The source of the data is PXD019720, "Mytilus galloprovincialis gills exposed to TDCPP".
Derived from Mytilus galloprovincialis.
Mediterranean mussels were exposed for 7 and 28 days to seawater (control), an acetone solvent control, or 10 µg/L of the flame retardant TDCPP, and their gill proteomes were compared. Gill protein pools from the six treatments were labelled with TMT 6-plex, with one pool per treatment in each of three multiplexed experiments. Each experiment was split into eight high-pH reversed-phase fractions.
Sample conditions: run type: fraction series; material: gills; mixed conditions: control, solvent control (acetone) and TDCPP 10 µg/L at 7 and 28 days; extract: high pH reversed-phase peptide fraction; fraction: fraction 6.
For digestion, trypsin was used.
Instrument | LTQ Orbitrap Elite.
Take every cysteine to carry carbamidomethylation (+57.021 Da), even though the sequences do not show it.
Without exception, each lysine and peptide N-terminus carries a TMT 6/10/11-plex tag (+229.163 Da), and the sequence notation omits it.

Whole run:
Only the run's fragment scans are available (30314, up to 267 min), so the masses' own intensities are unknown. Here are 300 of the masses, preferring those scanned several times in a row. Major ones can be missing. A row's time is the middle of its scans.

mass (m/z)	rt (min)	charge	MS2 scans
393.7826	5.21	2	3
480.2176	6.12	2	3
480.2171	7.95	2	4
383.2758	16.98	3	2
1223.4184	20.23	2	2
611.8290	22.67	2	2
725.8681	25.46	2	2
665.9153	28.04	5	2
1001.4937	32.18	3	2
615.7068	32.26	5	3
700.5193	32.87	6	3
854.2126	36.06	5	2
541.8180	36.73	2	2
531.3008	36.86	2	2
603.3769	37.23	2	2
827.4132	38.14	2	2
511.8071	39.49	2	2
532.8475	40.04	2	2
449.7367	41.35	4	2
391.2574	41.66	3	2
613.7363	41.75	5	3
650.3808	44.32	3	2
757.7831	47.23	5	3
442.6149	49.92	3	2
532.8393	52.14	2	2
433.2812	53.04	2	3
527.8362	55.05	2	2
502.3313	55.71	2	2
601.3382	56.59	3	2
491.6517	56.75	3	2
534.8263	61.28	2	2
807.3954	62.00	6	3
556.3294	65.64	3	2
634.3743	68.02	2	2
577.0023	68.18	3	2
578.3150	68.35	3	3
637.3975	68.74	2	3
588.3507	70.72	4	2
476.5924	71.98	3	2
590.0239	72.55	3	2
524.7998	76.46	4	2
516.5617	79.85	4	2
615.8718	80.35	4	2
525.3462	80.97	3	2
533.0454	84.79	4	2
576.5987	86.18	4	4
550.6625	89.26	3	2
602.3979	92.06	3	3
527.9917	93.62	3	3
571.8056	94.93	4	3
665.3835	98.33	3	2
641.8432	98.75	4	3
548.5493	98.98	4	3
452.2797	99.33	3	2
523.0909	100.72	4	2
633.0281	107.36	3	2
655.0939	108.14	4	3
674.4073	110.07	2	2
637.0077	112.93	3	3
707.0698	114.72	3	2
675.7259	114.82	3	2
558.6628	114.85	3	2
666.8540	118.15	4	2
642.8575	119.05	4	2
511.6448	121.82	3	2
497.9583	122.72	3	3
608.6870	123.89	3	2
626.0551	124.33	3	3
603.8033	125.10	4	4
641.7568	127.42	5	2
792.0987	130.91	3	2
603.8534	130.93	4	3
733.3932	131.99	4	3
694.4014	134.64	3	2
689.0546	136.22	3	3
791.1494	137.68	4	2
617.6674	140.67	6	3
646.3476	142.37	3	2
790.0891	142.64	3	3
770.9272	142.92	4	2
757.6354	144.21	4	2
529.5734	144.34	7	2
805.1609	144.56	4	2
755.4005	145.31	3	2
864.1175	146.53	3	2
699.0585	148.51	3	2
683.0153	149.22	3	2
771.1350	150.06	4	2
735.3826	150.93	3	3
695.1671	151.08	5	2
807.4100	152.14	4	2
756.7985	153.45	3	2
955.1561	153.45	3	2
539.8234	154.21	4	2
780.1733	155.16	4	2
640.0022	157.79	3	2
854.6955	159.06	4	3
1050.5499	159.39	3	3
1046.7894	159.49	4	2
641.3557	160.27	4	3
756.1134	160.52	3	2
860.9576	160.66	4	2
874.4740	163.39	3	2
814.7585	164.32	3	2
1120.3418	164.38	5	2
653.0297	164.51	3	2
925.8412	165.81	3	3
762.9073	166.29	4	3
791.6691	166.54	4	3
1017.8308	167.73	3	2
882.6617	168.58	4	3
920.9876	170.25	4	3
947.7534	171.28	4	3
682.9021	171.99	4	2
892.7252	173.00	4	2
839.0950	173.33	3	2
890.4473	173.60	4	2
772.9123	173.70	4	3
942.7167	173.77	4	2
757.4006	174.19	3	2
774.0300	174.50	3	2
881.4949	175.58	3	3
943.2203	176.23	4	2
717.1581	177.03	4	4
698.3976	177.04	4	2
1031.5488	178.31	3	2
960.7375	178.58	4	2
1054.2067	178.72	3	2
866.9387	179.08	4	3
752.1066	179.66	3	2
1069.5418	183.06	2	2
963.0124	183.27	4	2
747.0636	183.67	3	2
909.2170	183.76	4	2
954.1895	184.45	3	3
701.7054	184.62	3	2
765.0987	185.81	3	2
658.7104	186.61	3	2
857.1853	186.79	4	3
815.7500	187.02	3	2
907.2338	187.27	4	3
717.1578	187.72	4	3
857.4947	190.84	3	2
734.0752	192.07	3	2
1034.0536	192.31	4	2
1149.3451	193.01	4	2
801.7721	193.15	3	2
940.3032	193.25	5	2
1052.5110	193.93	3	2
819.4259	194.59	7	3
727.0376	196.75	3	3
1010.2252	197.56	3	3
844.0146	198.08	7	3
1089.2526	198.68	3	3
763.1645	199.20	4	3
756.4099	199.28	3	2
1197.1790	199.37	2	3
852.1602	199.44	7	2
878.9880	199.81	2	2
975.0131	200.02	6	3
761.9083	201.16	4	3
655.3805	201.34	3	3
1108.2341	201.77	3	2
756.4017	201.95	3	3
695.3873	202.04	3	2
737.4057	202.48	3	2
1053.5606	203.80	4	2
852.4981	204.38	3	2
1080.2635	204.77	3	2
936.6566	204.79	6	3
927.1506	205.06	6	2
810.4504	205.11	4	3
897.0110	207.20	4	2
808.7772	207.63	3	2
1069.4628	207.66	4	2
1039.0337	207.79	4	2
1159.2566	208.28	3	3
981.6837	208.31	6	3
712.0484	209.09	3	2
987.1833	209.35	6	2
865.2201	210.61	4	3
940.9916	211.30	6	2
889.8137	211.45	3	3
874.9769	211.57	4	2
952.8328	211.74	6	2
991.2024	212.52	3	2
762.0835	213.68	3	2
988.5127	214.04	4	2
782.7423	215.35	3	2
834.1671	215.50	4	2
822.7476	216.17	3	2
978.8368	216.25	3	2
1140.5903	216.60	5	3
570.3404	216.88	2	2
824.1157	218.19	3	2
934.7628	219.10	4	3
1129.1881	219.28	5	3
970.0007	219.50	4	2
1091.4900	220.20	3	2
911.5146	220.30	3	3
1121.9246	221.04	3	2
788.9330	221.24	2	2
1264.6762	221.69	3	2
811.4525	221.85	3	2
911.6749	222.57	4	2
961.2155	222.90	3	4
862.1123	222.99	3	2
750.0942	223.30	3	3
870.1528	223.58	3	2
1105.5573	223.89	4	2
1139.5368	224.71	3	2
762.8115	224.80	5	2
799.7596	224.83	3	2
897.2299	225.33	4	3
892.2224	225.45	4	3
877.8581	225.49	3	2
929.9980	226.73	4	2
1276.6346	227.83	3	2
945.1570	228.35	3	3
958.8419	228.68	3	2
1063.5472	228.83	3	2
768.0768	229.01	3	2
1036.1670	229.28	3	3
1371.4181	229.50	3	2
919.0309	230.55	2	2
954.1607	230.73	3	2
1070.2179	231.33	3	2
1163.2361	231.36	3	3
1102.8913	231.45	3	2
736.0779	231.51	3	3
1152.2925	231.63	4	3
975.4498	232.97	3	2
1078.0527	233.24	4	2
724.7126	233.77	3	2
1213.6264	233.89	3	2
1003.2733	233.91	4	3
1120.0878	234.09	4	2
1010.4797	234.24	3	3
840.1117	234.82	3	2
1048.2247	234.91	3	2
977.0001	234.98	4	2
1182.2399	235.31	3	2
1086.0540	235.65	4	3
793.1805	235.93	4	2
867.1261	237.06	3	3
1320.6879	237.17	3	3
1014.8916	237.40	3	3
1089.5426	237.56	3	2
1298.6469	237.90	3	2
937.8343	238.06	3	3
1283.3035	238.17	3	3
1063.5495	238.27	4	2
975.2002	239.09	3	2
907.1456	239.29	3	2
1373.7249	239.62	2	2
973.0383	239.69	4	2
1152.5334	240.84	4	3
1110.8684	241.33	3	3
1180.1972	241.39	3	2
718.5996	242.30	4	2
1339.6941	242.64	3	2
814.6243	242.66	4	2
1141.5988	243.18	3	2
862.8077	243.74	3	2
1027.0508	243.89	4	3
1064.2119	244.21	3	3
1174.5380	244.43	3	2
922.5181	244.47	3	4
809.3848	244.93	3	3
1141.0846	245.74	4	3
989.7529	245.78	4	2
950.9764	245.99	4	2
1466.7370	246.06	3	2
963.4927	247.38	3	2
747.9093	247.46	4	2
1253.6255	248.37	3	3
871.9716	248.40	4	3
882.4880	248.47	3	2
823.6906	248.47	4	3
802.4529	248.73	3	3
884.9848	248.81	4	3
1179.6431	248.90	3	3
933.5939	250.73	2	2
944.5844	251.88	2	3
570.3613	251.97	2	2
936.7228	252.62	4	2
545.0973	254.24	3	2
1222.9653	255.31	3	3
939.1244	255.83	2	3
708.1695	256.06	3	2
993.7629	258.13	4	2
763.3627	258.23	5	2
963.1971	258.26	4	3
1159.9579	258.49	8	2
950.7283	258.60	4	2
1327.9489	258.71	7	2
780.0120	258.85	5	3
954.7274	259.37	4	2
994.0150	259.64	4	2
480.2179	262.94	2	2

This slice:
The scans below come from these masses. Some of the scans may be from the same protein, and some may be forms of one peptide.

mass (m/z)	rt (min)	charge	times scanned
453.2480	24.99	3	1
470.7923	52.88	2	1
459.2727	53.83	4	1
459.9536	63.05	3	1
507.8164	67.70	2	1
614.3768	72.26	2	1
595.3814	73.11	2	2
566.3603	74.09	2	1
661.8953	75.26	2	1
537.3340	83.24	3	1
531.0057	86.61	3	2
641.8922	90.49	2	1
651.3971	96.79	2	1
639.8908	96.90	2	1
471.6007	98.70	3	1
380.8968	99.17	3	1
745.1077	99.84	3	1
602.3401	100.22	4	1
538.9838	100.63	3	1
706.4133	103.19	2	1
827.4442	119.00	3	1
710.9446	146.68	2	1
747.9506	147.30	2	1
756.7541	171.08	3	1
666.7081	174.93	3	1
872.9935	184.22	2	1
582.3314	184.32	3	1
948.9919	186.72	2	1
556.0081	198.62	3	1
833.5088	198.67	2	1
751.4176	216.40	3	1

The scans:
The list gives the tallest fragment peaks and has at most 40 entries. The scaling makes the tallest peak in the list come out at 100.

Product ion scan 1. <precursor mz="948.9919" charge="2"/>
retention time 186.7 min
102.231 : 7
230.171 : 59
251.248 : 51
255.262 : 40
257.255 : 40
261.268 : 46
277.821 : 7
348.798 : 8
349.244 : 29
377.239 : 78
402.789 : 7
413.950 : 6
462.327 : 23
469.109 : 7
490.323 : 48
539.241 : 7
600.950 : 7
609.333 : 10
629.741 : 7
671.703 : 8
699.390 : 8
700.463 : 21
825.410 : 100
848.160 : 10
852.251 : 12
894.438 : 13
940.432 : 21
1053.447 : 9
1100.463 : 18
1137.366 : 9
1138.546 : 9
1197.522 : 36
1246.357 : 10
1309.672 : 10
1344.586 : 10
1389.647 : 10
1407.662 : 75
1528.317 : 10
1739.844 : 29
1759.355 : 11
Ions assigned:
- 230.171: intact tag
- 349.244: a1+
- 377.239: b1+
- 462.327: a2+
- 490.323: b2+
- 609.333: y5+
- 700.463: b4+
- 825.410: y7+
- 940.432: y8+
- 1100.463: y9+
- 1197.522: y10+
- 1389.647: y12-H2O+
- 1407.662: y12+
Candidate sequences:
1) FIPLPCN[+0.9840]SETVFSR: 99%
Protein: dihydropyrimidinase (MGAL_10B083983, A0A8B6H9E3)

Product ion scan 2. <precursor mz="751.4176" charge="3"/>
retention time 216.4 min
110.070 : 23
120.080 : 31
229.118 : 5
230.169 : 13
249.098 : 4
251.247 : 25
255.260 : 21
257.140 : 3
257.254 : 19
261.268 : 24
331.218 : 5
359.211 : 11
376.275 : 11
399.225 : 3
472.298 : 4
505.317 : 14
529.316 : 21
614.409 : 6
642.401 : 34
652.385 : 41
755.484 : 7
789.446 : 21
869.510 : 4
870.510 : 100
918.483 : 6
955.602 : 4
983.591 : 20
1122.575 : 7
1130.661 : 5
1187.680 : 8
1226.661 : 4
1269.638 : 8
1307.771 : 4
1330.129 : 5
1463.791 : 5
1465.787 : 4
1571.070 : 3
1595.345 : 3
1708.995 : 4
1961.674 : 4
Ions assigned:
- 110.070: imm H
- 120.080: imm F
- 229.118: internal LD
- 230.169: intact tag
- 331.218: a1+
- 359.211: b1+
- 376.275: y1+
- 399.225: internal GILD
- 472.298: b2+
- 505.317: y2+
- 529.316: b3+
- 614.409: a4+
- 642.401: b4+
- 652.385: y3+
- 755.484: b5+
- 789.446: y4+
- 870.510: b6+
- 918.483: y5+
- 955.602: a7+
- 983.591: b7+
- 1122.575: y7+
- 1130.661: b8+
- 1187.680: b9+
- 1269.638: y8+
- 1463.791: b11+
Candidate sequences:
1) EIGILDIFGFEHFEK: 99%
Protein: Uncharacterized protein (MGAL_10B086313, A0A8B6H7L9)

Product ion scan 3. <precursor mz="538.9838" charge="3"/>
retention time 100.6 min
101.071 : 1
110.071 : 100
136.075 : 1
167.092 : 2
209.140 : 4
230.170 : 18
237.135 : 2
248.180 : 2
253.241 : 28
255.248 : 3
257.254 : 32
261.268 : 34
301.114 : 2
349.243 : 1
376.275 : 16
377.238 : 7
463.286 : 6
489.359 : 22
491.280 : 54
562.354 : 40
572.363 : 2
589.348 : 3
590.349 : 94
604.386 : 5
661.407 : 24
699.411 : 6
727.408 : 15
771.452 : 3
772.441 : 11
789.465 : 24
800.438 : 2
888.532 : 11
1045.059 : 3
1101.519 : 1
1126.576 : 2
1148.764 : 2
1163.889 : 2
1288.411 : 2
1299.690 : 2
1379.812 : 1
Ions assigned:
- 101.071: imm Q
- 110.071: imm H
- 209.140: internal VH-CO
- 230.170: intact tag
- 237.135: internal VH
- 301.114: internal QGD
- 349.243: a1+
- 376.275: y1+
- 377.238: b1+
- 463.286: a2+
- 489.359: y2+
- 491.280: b2+
- 562.354: a3+
- 590.349: b3+
- 604.386: y3+
- 661.407: y4+
- 699.411: a4+
- 727.408: b4+
- 771.452: y5-H2O+
- 772.441: y5-NH3+
- 789.465: y5+
- 888.532: y6+
- 1126.576: b8+
Candidate sequences:
1) FNVHVQGDLK: 99%
Protein: Uncharacterized protein (MGAL_10B087404, A0A8B6FSV1)

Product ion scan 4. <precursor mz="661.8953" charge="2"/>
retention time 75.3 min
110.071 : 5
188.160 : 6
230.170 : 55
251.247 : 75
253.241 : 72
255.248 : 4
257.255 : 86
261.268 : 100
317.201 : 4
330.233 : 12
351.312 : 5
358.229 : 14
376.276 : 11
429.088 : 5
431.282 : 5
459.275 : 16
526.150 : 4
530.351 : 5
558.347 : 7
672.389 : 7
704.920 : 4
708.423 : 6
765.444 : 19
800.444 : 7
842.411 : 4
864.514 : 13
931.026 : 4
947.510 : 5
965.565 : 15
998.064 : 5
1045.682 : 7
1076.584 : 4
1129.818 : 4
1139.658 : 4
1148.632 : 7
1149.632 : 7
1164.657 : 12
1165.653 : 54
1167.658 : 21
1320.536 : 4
Ions assigned:
- 230.170: intact tag
- 330.233: a1+
- 358.229: b1+
- 376.276: y1+
- 431.282: a2+
- 459.275: b2+
- 530.351: a3+
- 558.347: b3+
- 672.389: b5+
- 708.423: y4+
- 765.444: y5+
- 800.444: b6+
- 864.514: y6+
- 947.510: b7+
- 965.565: y7+
Candidate sequences:
1) QTVGGQFK: 99%
Protein: Uncharacterized protein (MGAL_10B086313, A0A8B6H7L9)

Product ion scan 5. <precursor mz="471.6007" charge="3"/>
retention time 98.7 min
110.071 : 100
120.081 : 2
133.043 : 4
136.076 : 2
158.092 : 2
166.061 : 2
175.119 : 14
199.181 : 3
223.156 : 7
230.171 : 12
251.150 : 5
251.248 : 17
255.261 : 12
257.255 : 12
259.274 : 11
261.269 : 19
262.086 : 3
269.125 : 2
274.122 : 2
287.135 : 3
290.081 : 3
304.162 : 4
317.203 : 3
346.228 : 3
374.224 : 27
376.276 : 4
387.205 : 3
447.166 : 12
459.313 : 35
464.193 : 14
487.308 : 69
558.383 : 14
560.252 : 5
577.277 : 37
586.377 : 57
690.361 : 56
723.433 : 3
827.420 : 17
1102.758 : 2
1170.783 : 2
Ions assigned:
- 110.071: imm H
- 133.043: imm C(cam)
- 158.092: y1-NH3+
- 175.119: y1+
- 223.156: internal HL-CO
- 230.171: intact tag
- 251.150: internal HL
- 262.086: internal CE-CO
- 274.122: internal IC
- 287.135: y2-NH3+
- 290.081: internal CE
- 304.162: y2+
- 317.203: b1+
- 346.228: a2+
- 374.224: b2+
- 387.205: internal LIC
- 447.166: y3-NH3+
- 459.313: a3+
- 464.193: y3+
- 487.308: b3+
- 558.383: a4+
- 560.252: y4-NH3+
- 577.277: y4+
- 586.377: b4+
- 690.361: y5+
- 723.433: b5+
- 827.420: y6+
Candidate sequences:
1) SGLVHLICER: 99%
Protein: Protein transport protein SEC24 (MGAL_10B011576, A0A8B6CK18)

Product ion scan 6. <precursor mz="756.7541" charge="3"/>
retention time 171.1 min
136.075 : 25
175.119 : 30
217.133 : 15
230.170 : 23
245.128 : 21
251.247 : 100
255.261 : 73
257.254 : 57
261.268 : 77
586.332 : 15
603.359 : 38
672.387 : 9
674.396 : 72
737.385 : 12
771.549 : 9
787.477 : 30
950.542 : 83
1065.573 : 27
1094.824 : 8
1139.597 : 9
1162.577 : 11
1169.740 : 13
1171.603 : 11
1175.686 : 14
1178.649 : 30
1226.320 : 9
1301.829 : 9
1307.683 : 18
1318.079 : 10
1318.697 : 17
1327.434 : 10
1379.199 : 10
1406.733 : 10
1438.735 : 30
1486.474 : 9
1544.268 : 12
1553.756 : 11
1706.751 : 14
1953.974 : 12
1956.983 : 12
Ions assigned:
- 136.075: imm Y
- 175.119: y1+
- 217.133: internal PF-CO
- 230.170: intact tag
- 245.128: internal PF
- 586.332: y5-NH3+
- 603.359: y5+
- 674.396: y6+
- 787.477: y7+
- 950.542: y8+
- 1065.573: y9+
- 1178.649: y10+
- 1307.683: y11+
- 1318.697: b7+
- 1438.735: y12+
- 1553.756: y13+
Candidate sequences:
1) KQDMEIDYLAPFIAR: 99%
Protein: Uncharacterized protein (MGAL_10B005756, A0A8B6H8R6)

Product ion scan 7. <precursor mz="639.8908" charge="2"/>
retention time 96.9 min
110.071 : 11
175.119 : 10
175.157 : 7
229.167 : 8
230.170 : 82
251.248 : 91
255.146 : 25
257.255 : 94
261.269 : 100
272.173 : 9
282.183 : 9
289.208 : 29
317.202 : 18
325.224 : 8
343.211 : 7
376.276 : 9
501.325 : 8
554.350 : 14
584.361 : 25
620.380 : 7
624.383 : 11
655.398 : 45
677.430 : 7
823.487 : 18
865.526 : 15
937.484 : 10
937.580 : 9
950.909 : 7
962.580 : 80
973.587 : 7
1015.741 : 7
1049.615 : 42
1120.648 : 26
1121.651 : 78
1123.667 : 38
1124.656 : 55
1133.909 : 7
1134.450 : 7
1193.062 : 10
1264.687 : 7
Ions assigned:
- 175.119: y1+
- 230.170: intact tag
- 255.146: y2-NH3+
- 272.173: y2+
- 282.183: internal LAP
- 289.208: a1+
- 317.202: b1+
- 343.211: y3+
- 584.361: b4+
- 624.383: y6+
- 655.398: b5+
- 823.487: b7+
- 865.526: y9+
- 962.580: y10+
Candidate sequences:
1) SPGLAPALAPR: 99%
Protein: PDZ domain-containing protein (MGAL_10B048500, A0A8B6EFB2)

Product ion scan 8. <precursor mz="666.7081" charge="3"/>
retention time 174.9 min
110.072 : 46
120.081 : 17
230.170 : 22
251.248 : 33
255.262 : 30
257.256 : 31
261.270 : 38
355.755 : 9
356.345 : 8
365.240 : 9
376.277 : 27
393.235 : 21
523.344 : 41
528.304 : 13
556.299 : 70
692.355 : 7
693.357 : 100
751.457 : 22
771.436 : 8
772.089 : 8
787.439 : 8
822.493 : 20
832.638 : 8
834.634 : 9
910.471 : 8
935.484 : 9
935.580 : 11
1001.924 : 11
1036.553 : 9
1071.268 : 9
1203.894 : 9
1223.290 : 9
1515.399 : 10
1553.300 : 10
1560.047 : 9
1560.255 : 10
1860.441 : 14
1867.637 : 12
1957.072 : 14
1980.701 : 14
Ions assigned:
- 110.072: imm H
- 120.081: imm F
- 230.170: intact tag
- 365.240: a1+
- 376.277: y1+
- 393.235: b1+
- 523.344: y2+
- 528.304: a2+
- 556.299: b2+
- 693.357: b3+
- 751.457: y4+
- 822.493: y5+
- 935.484: b5+
- 935.580: y6+
Candidate sequences:
1) YYHIEQLADIFK: 99%
Protein: Uncharacterized protein (MGAL_10B086313, A0A8B6H7L9)

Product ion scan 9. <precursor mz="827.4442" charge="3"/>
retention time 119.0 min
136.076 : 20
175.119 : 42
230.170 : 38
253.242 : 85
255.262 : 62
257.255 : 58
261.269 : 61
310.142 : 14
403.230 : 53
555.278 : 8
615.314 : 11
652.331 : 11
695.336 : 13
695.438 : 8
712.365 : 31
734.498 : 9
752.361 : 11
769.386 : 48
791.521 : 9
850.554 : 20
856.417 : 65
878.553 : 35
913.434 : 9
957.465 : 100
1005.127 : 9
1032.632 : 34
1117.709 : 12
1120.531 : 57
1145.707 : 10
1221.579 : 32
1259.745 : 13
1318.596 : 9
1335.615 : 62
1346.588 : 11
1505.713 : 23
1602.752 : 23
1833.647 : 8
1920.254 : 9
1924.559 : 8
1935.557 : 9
Ions assigned:
- 136.076: imm Y
- 175.119: y1+
- 230.170: intact tag
- 310.142: internal PPD
- 403.230: y3+
- 615.314: y5+
- 695.336: y6-NH3+
- 712.365: y6+
- 734.498: b2+
- 752.361: y7-NH3+
- 769.386: y7+
- 791.521: b3+
- 850.554: a4+
- 856.417: y8+
- 878.553: b4+
- 957.465: y9+
- 1032.632: b6+
- 1117.709: a7+
- 1120.531: y10+
- 1145.707: b7+
- 1221.579: y11+
- 1259.745: b8+
- 1318.596: y12-NH3+
- 1335.615: y12+
- 1505.713: y14+
Candidate sequences:
1) FKGSPGINTYTSGPPDLDR: 99%
Protein: Transportin-3 (MGAL_10B075461, A0A8B6E227)

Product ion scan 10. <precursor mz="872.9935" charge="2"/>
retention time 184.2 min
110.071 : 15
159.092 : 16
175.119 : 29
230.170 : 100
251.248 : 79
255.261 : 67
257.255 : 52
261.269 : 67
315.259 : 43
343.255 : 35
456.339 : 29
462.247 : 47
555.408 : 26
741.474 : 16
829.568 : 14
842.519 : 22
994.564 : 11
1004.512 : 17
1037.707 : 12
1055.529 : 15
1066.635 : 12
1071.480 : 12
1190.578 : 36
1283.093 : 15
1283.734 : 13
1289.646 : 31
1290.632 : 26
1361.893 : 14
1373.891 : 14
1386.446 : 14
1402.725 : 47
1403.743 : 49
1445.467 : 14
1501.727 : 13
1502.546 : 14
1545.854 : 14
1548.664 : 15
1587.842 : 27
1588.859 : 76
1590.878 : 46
Ions assigned:
- 159.092: imm W
- 175.119: y1+
- 230.170: intact tag
- 315.259: a1+
- 343.255: b1+
- 456.339: b2+
- 462.247: y3+
- 555.408: b3+
- 741.474: b5+
- 842.519: b6+
- 1004.512: y8+
- 1190.578: y10+
- 1283.734: b10+
- 1289.646: y11+
- 1402.725: y12+
Candidate sequences:
1) ILVGETVLNDWTR: 99%
Protein: Dynein heavy chain, axonemal (MGAL_10B040134, A0A8B6GK18)

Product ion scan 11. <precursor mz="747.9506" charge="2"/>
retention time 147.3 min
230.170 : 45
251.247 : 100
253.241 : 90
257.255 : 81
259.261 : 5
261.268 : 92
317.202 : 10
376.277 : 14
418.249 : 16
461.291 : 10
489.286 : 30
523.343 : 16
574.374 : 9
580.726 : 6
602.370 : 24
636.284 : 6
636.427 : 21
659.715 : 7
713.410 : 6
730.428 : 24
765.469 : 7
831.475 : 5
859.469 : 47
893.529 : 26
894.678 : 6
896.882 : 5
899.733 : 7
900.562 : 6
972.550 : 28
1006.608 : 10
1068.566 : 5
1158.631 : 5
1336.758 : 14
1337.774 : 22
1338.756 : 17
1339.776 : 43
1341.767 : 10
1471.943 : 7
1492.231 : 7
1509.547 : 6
Ions assigned:
- 230.170: intact tag
- 317.202: b1+
- 376.277: y1+
- 523.343: y2+
- 636.427: y3+
- 730.428: b5+
- 765.469: y4+
- 831.475: a6+
- 859.469: b6+
- 972.550: b7+
Candidate sequences:
1) SLNVSEIFK: 98%
Protein: OTU domain-containing protein (MGAL_10B042302, A0A8B6DHM9)

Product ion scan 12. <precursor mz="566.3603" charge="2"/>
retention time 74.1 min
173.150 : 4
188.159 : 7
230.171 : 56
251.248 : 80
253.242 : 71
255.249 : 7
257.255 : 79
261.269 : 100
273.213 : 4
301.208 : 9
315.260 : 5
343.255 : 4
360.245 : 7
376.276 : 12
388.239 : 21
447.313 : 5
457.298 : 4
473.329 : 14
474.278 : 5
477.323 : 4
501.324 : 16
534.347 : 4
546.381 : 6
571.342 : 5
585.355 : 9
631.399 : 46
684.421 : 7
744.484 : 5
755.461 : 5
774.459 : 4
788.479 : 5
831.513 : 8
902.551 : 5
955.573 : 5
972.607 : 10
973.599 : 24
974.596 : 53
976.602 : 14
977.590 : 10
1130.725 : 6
Ions assigned:
- 230.171: intact tag
- 273.213: a1+
- 301.208: b1+
- 360.245: a2+
- 376.276: y1+
- 388.239: b2+
- 473.329: a3+
- 477.323: y2+
- 501.324: b3+
- 534.347: y3+
- 631.399: y4+
- 744.484: y5+
- 831.513: y6+
Candidate sequences:
1) ASLPGTK: 90%
Protein: Uncharacterized protein (MGAL_10B086313, A0A8B6H7L9)

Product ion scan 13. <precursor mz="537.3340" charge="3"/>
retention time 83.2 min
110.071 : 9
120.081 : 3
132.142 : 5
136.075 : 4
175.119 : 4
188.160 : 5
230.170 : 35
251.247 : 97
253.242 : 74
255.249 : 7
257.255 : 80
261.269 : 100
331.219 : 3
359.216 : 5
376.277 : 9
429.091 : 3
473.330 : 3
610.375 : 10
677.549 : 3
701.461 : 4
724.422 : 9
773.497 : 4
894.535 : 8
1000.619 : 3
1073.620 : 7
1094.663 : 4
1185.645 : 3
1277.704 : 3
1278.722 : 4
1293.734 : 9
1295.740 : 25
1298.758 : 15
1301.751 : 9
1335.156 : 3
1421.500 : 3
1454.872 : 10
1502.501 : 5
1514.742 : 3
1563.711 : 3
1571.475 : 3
Ions assigned:
- 120.081: imm F
- 230.170: intact tag
- 331.219: a1+
- 359.216: b1+
- 376.277: y1+
- 610.375: y3+
- 724.422: y4+
- 773.497: b3+
- 894.535: y6+
- 1000.619: b5+
Candidate sequences:
1) EKGINSFK: 90%
Protein: dihydropyrimidinase (MGAL_10B083983, A0A8B6H9E3)

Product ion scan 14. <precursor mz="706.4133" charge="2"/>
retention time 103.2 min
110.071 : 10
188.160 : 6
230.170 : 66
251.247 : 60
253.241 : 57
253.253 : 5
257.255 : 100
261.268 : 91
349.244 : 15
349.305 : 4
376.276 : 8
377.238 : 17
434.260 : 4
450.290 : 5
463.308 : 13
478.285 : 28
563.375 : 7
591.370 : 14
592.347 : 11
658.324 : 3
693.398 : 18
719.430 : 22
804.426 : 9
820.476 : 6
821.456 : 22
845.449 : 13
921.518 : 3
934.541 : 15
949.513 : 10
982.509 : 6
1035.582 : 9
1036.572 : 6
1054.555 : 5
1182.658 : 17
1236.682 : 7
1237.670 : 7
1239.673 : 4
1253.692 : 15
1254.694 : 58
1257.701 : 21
Ions assigned:
- 230.170: intact tag
- 349.244: a1+
- 376.276: y1+
- 377.238: b1+
- 450.290: a2+
- 463.308: y2+
- 478.285: b2+
- 563.375: a3+
- 591.370: b3+
- 592.347: y3+
- 693.398: y4+
- 719.430: b4+
- 804.426: y5-NH3+
- 820.476: b5+
- 821.456: y5+
- 921.518: a6+
- 934.541: y6+
- 949.513: b6+
- 1035.582: y7+
Candidate sequences:
1) FTIQTESK: 99%
Protein: protein-glutamine gamma-glutamyltransferase (MGAL_10B067886, A0A8B6FD26)

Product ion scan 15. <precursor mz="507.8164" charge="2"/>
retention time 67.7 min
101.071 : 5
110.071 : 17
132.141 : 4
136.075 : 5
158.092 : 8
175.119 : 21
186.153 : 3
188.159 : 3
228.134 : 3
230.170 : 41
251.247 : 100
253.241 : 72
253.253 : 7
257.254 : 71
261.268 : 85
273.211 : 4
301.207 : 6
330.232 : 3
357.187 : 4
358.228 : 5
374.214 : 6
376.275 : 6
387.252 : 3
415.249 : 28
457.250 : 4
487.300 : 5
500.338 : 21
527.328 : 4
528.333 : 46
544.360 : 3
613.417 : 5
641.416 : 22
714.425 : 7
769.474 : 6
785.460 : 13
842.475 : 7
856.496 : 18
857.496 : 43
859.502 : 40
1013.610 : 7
Ions assigned:
- 101.071: imm Q
- 158.092: y1-NH3+
- 175.119: y1+
- 230.170: intact tag
- 273.211: a1+
- 301.207: b1+
- 357.187: y3-NH3+
- 374.214: y3+
- 387.252: a2+
- 415.249: b2+
- 487.300: y4+
- 500.338: a3+
- 528.333: b3+
- 613.417: a4+
- 641.416: b4+
- 714.425: y6+
- 769.474: b5+
Candidate sequences:
1) ANLIQAR: 99%
Protein: Uncharacterized protein (MGAL_10B005756, A0A8B6H8R6)

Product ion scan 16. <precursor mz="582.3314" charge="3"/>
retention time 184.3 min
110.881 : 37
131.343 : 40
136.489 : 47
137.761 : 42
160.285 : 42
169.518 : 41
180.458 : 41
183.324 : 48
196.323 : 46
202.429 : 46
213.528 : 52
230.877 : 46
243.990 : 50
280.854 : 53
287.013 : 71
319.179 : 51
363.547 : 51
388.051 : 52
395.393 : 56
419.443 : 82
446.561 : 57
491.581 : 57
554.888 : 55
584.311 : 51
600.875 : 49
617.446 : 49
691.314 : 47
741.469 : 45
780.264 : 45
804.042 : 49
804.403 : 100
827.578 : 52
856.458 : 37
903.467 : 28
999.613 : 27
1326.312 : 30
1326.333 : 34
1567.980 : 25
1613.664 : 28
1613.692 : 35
Ions assigned:
- 691.314: y5+
- 741.469: b5+
- 804.403: y6+
- 903.467: y7+
Candidate sequences:
1) ILVGETVLNDWTR: 90%
Protein: Dynein heavy chain, axonemal (MGAL_10B040134, A0A8B6GK18)

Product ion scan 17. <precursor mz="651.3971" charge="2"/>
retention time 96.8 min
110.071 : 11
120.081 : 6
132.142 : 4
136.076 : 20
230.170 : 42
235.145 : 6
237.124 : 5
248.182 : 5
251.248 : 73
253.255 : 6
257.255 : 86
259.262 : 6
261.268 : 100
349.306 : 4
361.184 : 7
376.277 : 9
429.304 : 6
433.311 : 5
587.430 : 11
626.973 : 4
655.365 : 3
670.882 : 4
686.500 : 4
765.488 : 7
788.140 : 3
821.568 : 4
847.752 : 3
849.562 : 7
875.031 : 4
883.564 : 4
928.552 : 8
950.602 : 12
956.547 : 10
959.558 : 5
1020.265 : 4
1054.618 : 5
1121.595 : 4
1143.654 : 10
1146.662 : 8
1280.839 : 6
Ions assigned: no ion series assigned
Candidate sequences: not identified

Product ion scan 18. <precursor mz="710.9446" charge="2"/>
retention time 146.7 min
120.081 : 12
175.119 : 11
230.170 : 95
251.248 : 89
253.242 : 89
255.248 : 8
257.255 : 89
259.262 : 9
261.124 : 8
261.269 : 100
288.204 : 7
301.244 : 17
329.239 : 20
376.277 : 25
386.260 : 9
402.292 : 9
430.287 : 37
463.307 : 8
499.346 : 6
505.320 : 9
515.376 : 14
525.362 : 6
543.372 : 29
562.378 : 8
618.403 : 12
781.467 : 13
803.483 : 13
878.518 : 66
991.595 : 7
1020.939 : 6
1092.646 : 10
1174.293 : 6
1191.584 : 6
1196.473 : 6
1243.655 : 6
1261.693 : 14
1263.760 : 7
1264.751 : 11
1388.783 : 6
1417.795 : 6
Ions assigned:
- 230.170: intact tag
- 301.244: a1+
- 329.239: b1+
- 376.277: y1+
- 402.292: a2+
- 430.287: b2+
- 505.320: y2+
- 515.376: a3+
- 525.362: b3-H2O+
- 543.372: b3+
- 618.403: y3+
- 781.467: y4+
- 803.483: b5+
- 878.518: y5+
- 991.595: y6+
- 1092.646: y7+
Candidate sequences:
1) VTLPYLEK: 99%
Protein: m7GpppX diphosphatase (MGAL_10B072786, A0A8B6EXJ9)

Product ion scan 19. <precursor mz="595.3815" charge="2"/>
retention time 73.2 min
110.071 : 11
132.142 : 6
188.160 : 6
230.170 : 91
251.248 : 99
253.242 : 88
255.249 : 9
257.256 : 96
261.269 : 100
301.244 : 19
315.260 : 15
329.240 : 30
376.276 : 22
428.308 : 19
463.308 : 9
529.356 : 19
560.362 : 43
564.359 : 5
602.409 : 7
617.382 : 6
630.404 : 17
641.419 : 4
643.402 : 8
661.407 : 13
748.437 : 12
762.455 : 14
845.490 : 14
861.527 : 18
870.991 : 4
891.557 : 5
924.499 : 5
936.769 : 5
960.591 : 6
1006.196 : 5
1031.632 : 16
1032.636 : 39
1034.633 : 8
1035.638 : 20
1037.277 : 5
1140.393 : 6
Ions assigned:
- 230.170: intact tag
- 301.244: a1+
- 329.240: b1+
- 376.276: y1+
- 428.308: b2+
- 463.308: y2+
- 529.356: b3+
- 560.362: y3+
- 602.409: a4+
- 630.404: b4+
- 643.402: y4-H2O+
- 661.407: y4+
- 762.455: y5+
- 861.527: y6+
Candidate sequences:
1) VVTTPSK: 99%
Protein: CCR4-NOT transcription complex subunit 3 (A0A126Q9B1)

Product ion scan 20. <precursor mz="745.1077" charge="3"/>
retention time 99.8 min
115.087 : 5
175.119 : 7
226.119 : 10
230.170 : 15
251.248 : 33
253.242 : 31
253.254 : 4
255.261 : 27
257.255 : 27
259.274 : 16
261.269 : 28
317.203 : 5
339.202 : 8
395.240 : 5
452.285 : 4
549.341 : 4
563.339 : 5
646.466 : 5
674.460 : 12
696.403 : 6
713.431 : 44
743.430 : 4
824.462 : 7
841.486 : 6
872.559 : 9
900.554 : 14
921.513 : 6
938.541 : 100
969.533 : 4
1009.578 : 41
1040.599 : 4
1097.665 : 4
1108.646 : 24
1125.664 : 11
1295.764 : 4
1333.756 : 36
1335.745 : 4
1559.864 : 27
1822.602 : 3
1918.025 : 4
Ions assigned:
- 175.119: y1+
- 226.119: internal PQ
- 230.170: intact tag
- 317.203: b1+
- 339.202: internal QPL
- 452.285: internal PLQL
- 563.339: b6++
- 646.466: a2+
- 674.460: b2+
- 696.403: y6-NH3+
- 713.431: y6+
- 824.462: y7-NH3+
- 841.486: y7+
- 872.559: a4+
- 900.554: b4+
- 921.513: y8-NH3+
- 938.541: y8+
- 1009.578: y9+
- 1097.665: a6+
- 1108.646: y10+
- 1125.664: b6+
- 1295.764: b8+
- 1333.756: y12+
- 1559.864: y14+
Candidate sequences:
1) SKPEPQVAPQPLQLSR: 99%
Protein: Centrosome and spindle pole-associated protein 1 (MGAL_10B019542, A0A8B6C2U8)

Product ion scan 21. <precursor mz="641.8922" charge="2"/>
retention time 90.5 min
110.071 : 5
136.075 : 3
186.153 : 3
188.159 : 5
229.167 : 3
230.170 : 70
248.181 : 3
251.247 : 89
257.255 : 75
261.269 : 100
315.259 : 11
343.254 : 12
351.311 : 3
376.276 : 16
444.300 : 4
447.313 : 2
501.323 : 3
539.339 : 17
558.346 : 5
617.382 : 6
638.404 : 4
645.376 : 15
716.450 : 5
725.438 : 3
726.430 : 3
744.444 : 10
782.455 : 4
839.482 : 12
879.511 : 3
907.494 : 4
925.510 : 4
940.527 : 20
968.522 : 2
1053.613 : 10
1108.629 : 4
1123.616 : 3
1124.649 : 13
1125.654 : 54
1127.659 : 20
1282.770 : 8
Ions assigned:
- 136.075: imm Y
- 230.170: intact tag
- 315.259: a1+
- 343.254: b1+
- 376.276: y1+
- 444.300: b2+
- 501.323: b3+
- 539.339: y2+
- 558.346: b4+
- 617.382: a5+
- 638.404: y3+
- 645.376: b5+
- 716.450: a6+
- 725.438: y4+
- 726.430: b6-H2O+
- 744.444: b6+
- 782.455: y5+
- 839.482: y6+
- 940.527: y7+
- 1282.770: prec+
Candidate sequences:
1) LTGGSVYK: 99%
Protein: Protein transport protein SEC24 (MGAL_10B011576, A0A8B6CK18)

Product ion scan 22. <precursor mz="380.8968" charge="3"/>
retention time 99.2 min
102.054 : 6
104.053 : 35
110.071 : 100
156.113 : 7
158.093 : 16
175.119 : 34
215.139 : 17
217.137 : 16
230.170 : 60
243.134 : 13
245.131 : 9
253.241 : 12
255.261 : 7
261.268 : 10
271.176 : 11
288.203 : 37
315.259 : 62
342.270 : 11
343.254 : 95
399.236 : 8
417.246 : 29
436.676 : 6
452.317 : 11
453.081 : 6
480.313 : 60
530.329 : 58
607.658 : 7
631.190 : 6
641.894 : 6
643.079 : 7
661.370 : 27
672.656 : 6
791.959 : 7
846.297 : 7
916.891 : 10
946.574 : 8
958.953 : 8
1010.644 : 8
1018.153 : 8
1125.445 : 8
Ions assigned:
- 102.054: imm E
- 104.053: imm M
- 110.071: imm H
- 158.093: y1-NH3+
- 175.119: y1+
- 215.139: internal LE-CO
- 217.137: internal ML-CO
- 230.170: intact tag
- 243.134: internal LE
- 245.131: internal ML
- 271.176: y2-NH3+
- 288.203: y2+
- 315.259: a1+
- 343.254: b1+
- 399.236: y3-H2O+
- 417.246: y3+
- 452.317: a2+
- 480.313: b2+
- 530.329: y4+
- 661.370: y5+
Candidate sequences:
1) IHMLELR: 95%
Protein: Uncharacterized protein (MGAL_10B005756, A0A8B6H8R6)

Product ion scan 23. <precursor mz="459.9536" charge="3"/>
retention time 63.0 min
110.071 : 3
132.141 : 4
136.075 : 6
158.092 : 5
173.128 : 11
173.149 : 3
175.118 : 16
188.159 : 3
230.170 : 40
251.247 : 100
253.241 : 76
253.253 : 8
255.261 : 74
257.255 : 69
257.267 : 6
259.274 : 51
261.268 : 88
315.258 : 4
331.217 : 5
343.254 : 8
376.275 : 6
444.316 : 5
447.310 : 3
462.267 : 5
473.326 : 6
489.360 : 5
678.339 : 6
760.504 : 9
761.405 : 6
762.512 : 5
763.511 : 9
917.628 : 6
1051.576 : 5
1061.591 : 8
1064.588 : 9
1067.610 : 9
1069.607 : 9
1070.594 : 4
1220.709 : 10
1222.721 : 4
Ions assigned:
- 158.092: y1-NH3+
- 175.118: y1+
- 230.170: intact tag
- 315.258: a1+
- 343.254: b1+
- 462.267: y4+
- 678.339: y6+
Candidate sequences:
1) LKSEISSR: 80%
2) KLSESVTR: 5%
More than one peptide fits the precursor and some of the fragments.
Protein: Cilia- and flagella-associated protein 263 (MGAL_10B007640, A0A8B6G7C8), if the peptide is right

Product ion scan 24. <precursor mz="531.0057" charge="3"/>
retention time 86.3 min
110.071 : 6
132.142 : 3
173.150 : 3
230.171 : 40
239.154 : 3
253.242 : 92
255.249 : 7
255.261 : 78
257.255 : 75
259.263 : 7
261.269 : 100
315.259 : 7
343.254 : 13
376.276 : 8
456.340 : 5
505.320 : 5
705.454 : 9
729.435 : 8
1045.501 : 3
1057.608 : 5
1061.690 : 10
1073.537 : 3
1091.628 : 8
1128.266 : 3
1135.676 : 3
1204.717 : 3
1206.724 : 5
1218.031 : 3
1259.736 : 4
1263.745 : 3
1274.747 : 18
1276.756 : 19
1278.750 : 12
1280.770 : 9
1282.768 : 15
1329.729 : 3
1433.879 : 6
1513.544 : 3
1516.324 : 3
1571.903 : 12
Ions assigned:
- 230.171: intact tag
- 315.259: a1+
- 343.254: b1+
- 376.276: y1+
- 456.340: b2+
- 505.320: y2+
- 729.435: b5+
- 1135.676: y6+
Candidate sequences:
1) LLGTDKEK: 90%
Protein: Protein transport protein SEC24 (MGAL_10B011576, A0A8B6CK18)

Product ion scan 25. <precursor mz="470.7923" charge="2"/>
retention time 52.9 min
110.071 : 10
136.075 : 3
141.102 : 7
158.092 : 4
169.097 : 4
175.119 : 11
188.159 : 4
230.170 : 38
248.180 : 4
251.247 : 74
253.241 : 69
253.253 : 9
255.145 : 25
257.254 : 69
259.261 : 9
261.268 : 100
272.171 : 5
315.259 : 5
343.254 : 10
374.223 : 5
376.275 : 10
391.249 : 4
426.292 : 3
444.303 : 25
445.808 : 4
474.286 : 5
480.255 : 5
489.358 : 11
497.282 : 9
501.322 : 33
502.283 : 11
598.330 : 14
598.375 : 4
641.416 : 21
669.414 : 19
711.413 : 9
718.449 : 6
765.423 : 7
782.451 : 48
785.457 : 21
Ions assigned:
- 158.092: y1-NH3+
- 175.119: y1+
- 230.170: intact tag
- 255.145: y2-NH3+
- 272.171: y2+
- 315.259: a1+
- 343.254: b1+
- 426.292: b2-H2O+
- 444.303: b2+
- 480.255: y5-NH3+
- 497.282: y5+
- 501.322: b3+
- 598.330: y6+
- 598.375: b4+
- 641.416: a5+
- 669.414: b5+
Candidate sequences:
1) LTGPAPR: 99%
Protein: Uncharacterized protein (MGAL_10B087036, A0A8B6GMT0)

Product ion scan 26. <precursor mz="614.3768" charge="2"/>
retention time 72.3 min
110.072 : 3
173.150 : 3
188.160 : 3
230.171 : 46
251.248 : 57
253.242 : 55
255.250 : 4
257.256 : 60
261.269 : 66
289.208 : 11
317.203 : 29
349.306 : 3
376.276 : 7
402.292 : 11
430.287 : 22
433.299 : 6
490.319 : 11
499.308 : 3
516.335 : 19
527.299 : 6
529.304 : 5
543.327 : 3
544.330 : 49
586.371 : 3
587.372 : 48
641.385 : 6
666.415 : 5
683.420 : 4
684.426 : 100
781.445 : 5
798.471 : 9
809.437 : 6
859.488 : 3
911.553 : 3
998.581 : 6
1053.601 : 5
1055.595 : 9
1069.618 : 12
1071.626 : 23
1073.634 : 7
Ions assigned:
- 230.171: intact tag
- 289.208: a1+
- 317.203: b1+
- 376.276: y1+
- 402.292: a2+
- 430.287: b2+
- 433.299: y2+
- 490.319: y3+
- 516.335: a3+
- 527.299: b3-NH3+
- 544.330: b3+
- 587.372: y4+
- 641.385: b4+
- 684.426: y5+
- 781.445: y6-NH3+
- 798.471: y6+
- 911.553: y7+
Candidate sequences:
1) SLNPPGGK: 99%
Protein: dihydropyrimidinase (MGAL_10B083983, A0A8B6H9E3)

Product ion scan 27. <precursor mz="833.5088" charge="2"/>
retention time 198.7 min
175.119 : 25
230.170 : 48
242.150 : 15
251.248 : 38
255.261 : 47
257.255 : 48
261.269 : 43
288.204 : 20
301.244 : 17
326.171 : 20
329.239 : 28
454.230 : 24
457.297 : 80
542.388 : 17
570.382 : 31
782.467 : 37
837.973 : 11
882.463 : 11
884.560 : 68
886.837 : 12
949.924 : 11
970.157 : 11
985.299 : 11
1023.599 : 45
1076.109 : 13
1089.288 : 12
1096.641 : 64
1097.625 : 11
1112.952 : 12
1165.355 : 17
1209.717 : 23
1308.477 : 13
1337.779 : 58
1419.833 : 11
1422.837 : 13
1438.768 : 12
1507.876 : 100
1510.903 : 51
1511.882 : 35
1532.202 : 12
Ions assigned:
- 175.119: y1+
- 230.170: intact tag
- 242.150: internal QI
- 288.204: y2+
- 301.244: a1+
- 326.171: internal IPD
- 329.239: b1+
- 454.230: internal QIPD
- 457.297: b2+
- 542.388: a3+
- 570.382: b3+
- 782.467: b5+
- 884.560: y7+
- 1023.599: b7+
- 1096.641: y9+
- 1209.717: y10+
- 1337.779: y11+
Candidate sequences:
1) VQIPDLQILELR: 99%
Protein: Kindlin 2 (MGAL_10B009479, A0A8B6G210)

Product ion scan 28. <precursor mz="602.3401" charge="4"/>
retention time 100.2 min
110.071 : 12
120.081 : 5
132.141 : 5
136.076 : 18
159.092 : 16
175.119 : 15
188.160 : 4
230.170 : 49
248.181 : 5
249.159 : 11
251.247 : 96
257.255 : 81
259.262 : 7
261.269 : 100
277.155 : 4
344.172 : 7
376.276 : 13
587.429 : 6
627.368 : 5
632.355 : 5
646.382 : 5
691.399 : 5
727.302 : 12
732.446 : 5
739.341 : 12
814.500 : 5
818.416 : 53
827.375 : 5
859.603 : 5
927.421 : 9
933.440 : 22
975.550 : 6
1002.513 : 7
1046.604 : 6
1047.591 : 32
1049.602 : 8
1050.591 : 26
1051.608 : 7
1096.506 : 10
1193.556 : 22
Ions assigned:
- 136.076: imm Y
- 159.092: imm W
- 175.119: y1+
- 230.170: intact tag
- 344.172: y2-NH3+
- 587.429: b1+
- 627.368: internal PDGK
- 632.355: y5+
- 818.416: y7+
- 933.440: y8+
- 1096.506: y9+
- 1193.556: y10+
Candidate sequences:
1) KPDGKPYN[+0.9840]GEASIWR: 99%
Protein: protein-glutamine gamma-glutamyltransferase (MGAL_10B067886, A0A8B6FD26)

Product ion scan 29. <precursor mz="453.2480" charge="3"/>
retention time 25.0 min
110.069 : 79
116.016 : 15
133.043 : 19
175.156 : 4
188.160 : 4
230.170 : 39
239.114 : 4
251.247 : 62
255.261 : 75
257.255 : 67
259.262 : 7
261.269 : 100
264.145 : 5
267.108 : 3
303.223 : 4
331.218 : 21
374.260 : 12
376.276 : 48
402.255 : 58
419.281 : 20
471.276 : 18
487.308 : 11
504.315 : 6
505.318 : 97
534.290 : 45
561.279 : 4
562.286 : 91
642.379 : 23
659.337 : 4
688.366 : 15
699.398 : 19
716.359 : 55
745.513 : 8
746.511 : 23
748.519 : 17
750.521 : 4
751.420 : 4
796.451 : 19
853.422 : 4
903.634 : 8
Ions assigned: no ion series assigned
Candidate sequences: unidentified

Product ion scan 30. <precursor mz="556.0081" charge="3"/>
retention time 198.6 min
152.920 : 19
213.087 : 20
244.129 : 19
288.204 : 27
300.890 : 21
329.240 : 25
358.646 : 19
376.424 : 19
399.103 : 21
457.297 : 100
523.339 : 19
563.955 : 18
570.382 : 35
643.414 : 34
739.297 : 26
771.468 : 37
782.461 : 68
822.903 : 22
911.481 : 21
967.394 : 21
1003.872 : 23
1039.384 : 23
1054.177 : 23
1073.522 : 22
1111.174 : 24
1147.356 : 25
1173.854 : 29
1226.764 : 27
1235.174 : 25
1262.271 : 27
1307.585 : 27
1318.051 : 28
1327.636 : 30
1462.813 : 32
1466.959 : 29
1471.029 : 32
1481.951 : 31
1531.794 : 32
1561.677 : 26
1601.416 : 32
Same neutral mass as scan 27, at another charge and at about the same time. Recurring here: scan 27's b1+, b2+, b3+, b5+ and y2+.
Ions assigned:
- 288.204: y2+
- 329.240: b1+
- 457.297: b2+
- 570.382: b3+
- 643.414: y5+
- 771.468: y6+
- 782.461: b5+
Candidate sequences:
1) VQIPDLQILELR: 99%
Protein: Kindlin 2 (MGAL_10B009479, A0A8B6G210)

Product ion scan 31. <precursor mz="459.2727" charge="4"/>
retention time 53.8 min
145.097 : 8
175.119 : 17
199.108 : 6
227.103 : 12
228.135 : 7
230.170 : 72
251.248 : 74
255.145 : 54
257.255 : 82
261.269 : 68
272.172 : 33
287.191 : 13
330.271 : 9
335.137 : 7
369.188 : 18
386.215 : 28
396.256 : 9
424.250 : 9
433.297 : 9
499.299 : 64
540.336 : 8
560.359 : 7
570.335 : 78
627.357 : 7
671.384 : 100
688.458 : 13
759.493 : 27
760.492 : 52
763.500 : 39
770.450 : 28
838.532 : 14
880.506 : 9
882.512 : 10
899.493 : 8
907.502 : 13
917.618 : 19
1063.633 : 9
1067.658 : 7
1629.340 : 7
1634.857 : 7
Ions assigned:
- 175.119: y1+
- 199.108: internal PE-CO
- 227.103: internal PE
- 228.135: internal LN
- 230.170: intact tag
- 255.145: y2-NH3+
- 272.172: y2+
- 287.191: b1+
- 369.188: y3-NH3+
- 386.215: y3+
- 396.256: a2+
- 424.250: b2+
- 499.299: y4+
- 570.335: y5+
- 671.384: y6+
- 763.500: b3-H2O+
- 770.450: y7+
- 838.532: b4+
- 899.493: y8+
Candidate sequences:
1) GHKGPEVTALNPR: 99%
Protein: Glutathione S-transferase (MGAL_10B042875, A0A8B6BF20)

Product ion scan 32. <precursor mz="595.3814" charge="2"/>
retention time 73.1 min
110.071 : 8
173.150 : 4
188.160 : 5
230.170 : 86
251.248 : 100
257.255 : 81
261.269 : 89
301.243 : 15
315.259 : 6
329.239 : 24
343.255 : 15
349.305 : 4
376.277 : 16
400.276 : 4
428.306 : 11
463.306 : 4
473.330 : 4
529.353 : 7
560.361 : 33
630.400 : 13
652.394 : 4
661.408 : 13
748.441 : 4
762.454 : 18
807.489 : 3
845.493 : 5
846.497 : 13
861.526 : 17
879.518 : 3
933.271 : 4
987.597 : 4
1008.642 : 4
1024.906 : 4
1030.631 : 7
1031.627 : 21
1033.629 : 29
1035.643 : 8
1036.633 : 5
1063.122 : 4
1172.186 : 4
The same precursor as scan 19 and at about the same time. The peaks in common include that scan's b3+, b4+, y1+, y2+, y3+, y4+, y5+ and y6+.
Ions assigned:
- 230.170: intact tag
- 301.243: a1+
- 329.239: b1+
- 376.277: y1+
- 428.306: b2+
- 463.306: y2+
- 529.353: b3+
- 560.361: y3+
- 630.400: b4+
- 661.408: y4+
- 762.454: y5+
- 861.526: y6+
Candidate sequences:
1) VVTTPSK: 99%
Protein: CCR4-NOT transcription complex subunit 3 (A0A126Q9B1)

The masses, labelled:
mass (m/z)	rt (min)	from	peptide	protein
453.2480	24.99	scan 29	unassigned	-
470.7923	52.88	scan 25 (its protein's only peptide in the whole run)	LTGPAPR	Uncharacterized protein (A0A8B6GMT0) (rests on one peptide)
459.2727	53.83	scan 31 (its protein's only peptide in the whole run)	GHKGPEVTALNPR	Glutathione S-transferase (A0A8B6BF20) (rests on one peptide)
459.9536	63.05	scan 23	LKSEISSR (uncertain)	Cilia- and flagella-associated protein 263 (A0A8B6G7C8), if the peptide is right
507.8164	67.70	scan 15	ANLIQAR	Uncharacterized protein (A0A8B6H8R6)
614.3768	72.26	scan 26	SLNPPGGK	dihydropyrimidinase (A0A8B6H9E3)
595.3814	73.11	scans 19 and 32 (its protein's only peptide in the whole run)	VVTTPSK	CCR4-NOT transcription complex subunit 3 (A0A126Q9B1) (rests on one peptide)
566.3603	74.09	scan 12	ASLPGTK	Uncharacterized protein (A0A8B6H7L9)
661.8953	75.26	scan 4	QTVGGQFK	Uncharacterized protein (A0A8B6H7L9)
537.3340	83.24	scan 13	EKGINSFK	dihydropyrimidinase (A0A8B6H9E3)
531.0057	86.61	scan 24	LLGTDKEK	Protein transport protein SEC24 (A0A8B6CK18)
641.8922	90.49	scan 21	LTGGSVYK	Protein transport protein SEC24 (A0A8B6CK18)
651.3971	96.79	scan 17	unassigned	-
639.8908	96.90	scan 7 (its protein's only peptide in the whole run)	SPGLAPALAPR	PDZ domain-containing protein (A0A8B6EFB2) (rests on one peptide)
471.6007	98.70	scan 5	SGLVHLICER	Protein transport protein SEC24 (A0A8B6CK18)
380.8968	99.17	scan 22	IHMLELR	Uncharacterized protein (A0A8B6H8R6)
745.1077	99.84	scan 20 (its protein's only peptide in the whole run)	SKPEPQVAPQPLQLSR	Centrosome and spindle pole-associated protein 1 (A0A8B6C2U8) (rests on one peptide)
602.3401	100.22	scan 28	KPDGKPYN[+0.9840]GEASIWR	protein-glutamine gamma-glutamyltransferase (A0A8B6FD26)
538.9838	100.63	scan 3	FNVHVQGDLK	Uncharacterized protein (A0A8B6FSV1)
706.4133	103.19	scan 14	FTIQTESK	protein-glutamine gamma-glutamyltransferase (A0A8B6FD26)
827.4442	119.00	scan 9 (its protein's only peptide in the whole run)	FKGSPGINTYTSGPPDLDR	Transportin-3 (A0A8B6E227) (rests on one peptide)
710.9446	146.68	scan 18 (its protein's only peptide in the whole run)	VTLPYLEK	m7GpppX diphosphatase (A0A8B6EXJ9) (rests on one peptide)
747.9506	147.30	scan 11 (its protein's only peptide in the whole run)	SLNVSEIFK	OTU domain-containing protein (A0A8B6DHM9) (rests on one peptide)
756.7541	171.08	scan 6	KQDMEIDYLAPFIAR	Uncharacterized protein (A0A8B6H8R6)
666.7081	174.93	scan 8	YYHIEQLADIFK	Uncharacterized protein (A0A8B6H7L9)
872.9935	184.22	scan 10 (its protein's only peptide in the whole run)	ILVGETVLNDWTR	Dynein heavy chain, axonemal (A0A8B6GK18) (rests on one peptide)
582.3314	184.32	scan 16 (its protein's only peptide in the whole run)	ILVGETVLNDWTR	Dynein heavy chain, axonemal (A0A8B6GK18) (rests on one peptide)
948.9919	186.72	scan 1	FIPLPCN[+0.9840]SETVFSR	dihydropyrimidinase (A0A8B6H9E3)
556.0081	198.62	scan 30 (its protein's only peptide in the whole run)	VQIPDLQILELR	Kindlin 2 (A0A8B6G210) (rests on one peptide)
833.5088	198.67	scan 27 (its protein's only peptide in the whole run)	VQIPDLQILELR	Kindlin 2 (A0A8B6G210) (rests on one peptide)
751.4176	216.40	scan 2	EIGILDIFGFEHFEK	Uncharacterized protein (A0A8B6H7L9)

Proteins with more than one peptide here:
- Scans 1, 13 and 26: 3 peptides of dihydropyrimidinase (MGAL_10B083983, A0A8B6H9E3). These scans cover residues 202-209, 512-525 and 610-617 of its 622 residues.
- Scans 2, 4, 8 and 12: 4 peptides of Uncharacterized protein (MGAL_10B086313, A0A8B6H7L9). These scans cover residues 375-389, 572-579, 656-662 and 688-699 of its 1097 residues.
- Scans 5, 21 and 24: 3 peptides of Protein transport protein SEC24 (MGAL_10B011576, A0A8B6CK18). These scans cover residues 581-590, 728-735 and 780-787 of its 1159 residues.
- Scans 6, 15 and 22: 3 peptides of Uncharacterized protein (MGAL_10B005756, A0A8B6H8R6). These scans cover residues 566-580, 611-617 and 658-664 of its 693 residues.
- Scans 14 and 28: 2 peptides of protein-glutamine gamma-glutamyltransferase (MGAL_10B067886, A0A8B6FD26). These scans cover residues 241-248 and 561-575 of its 1000 residues.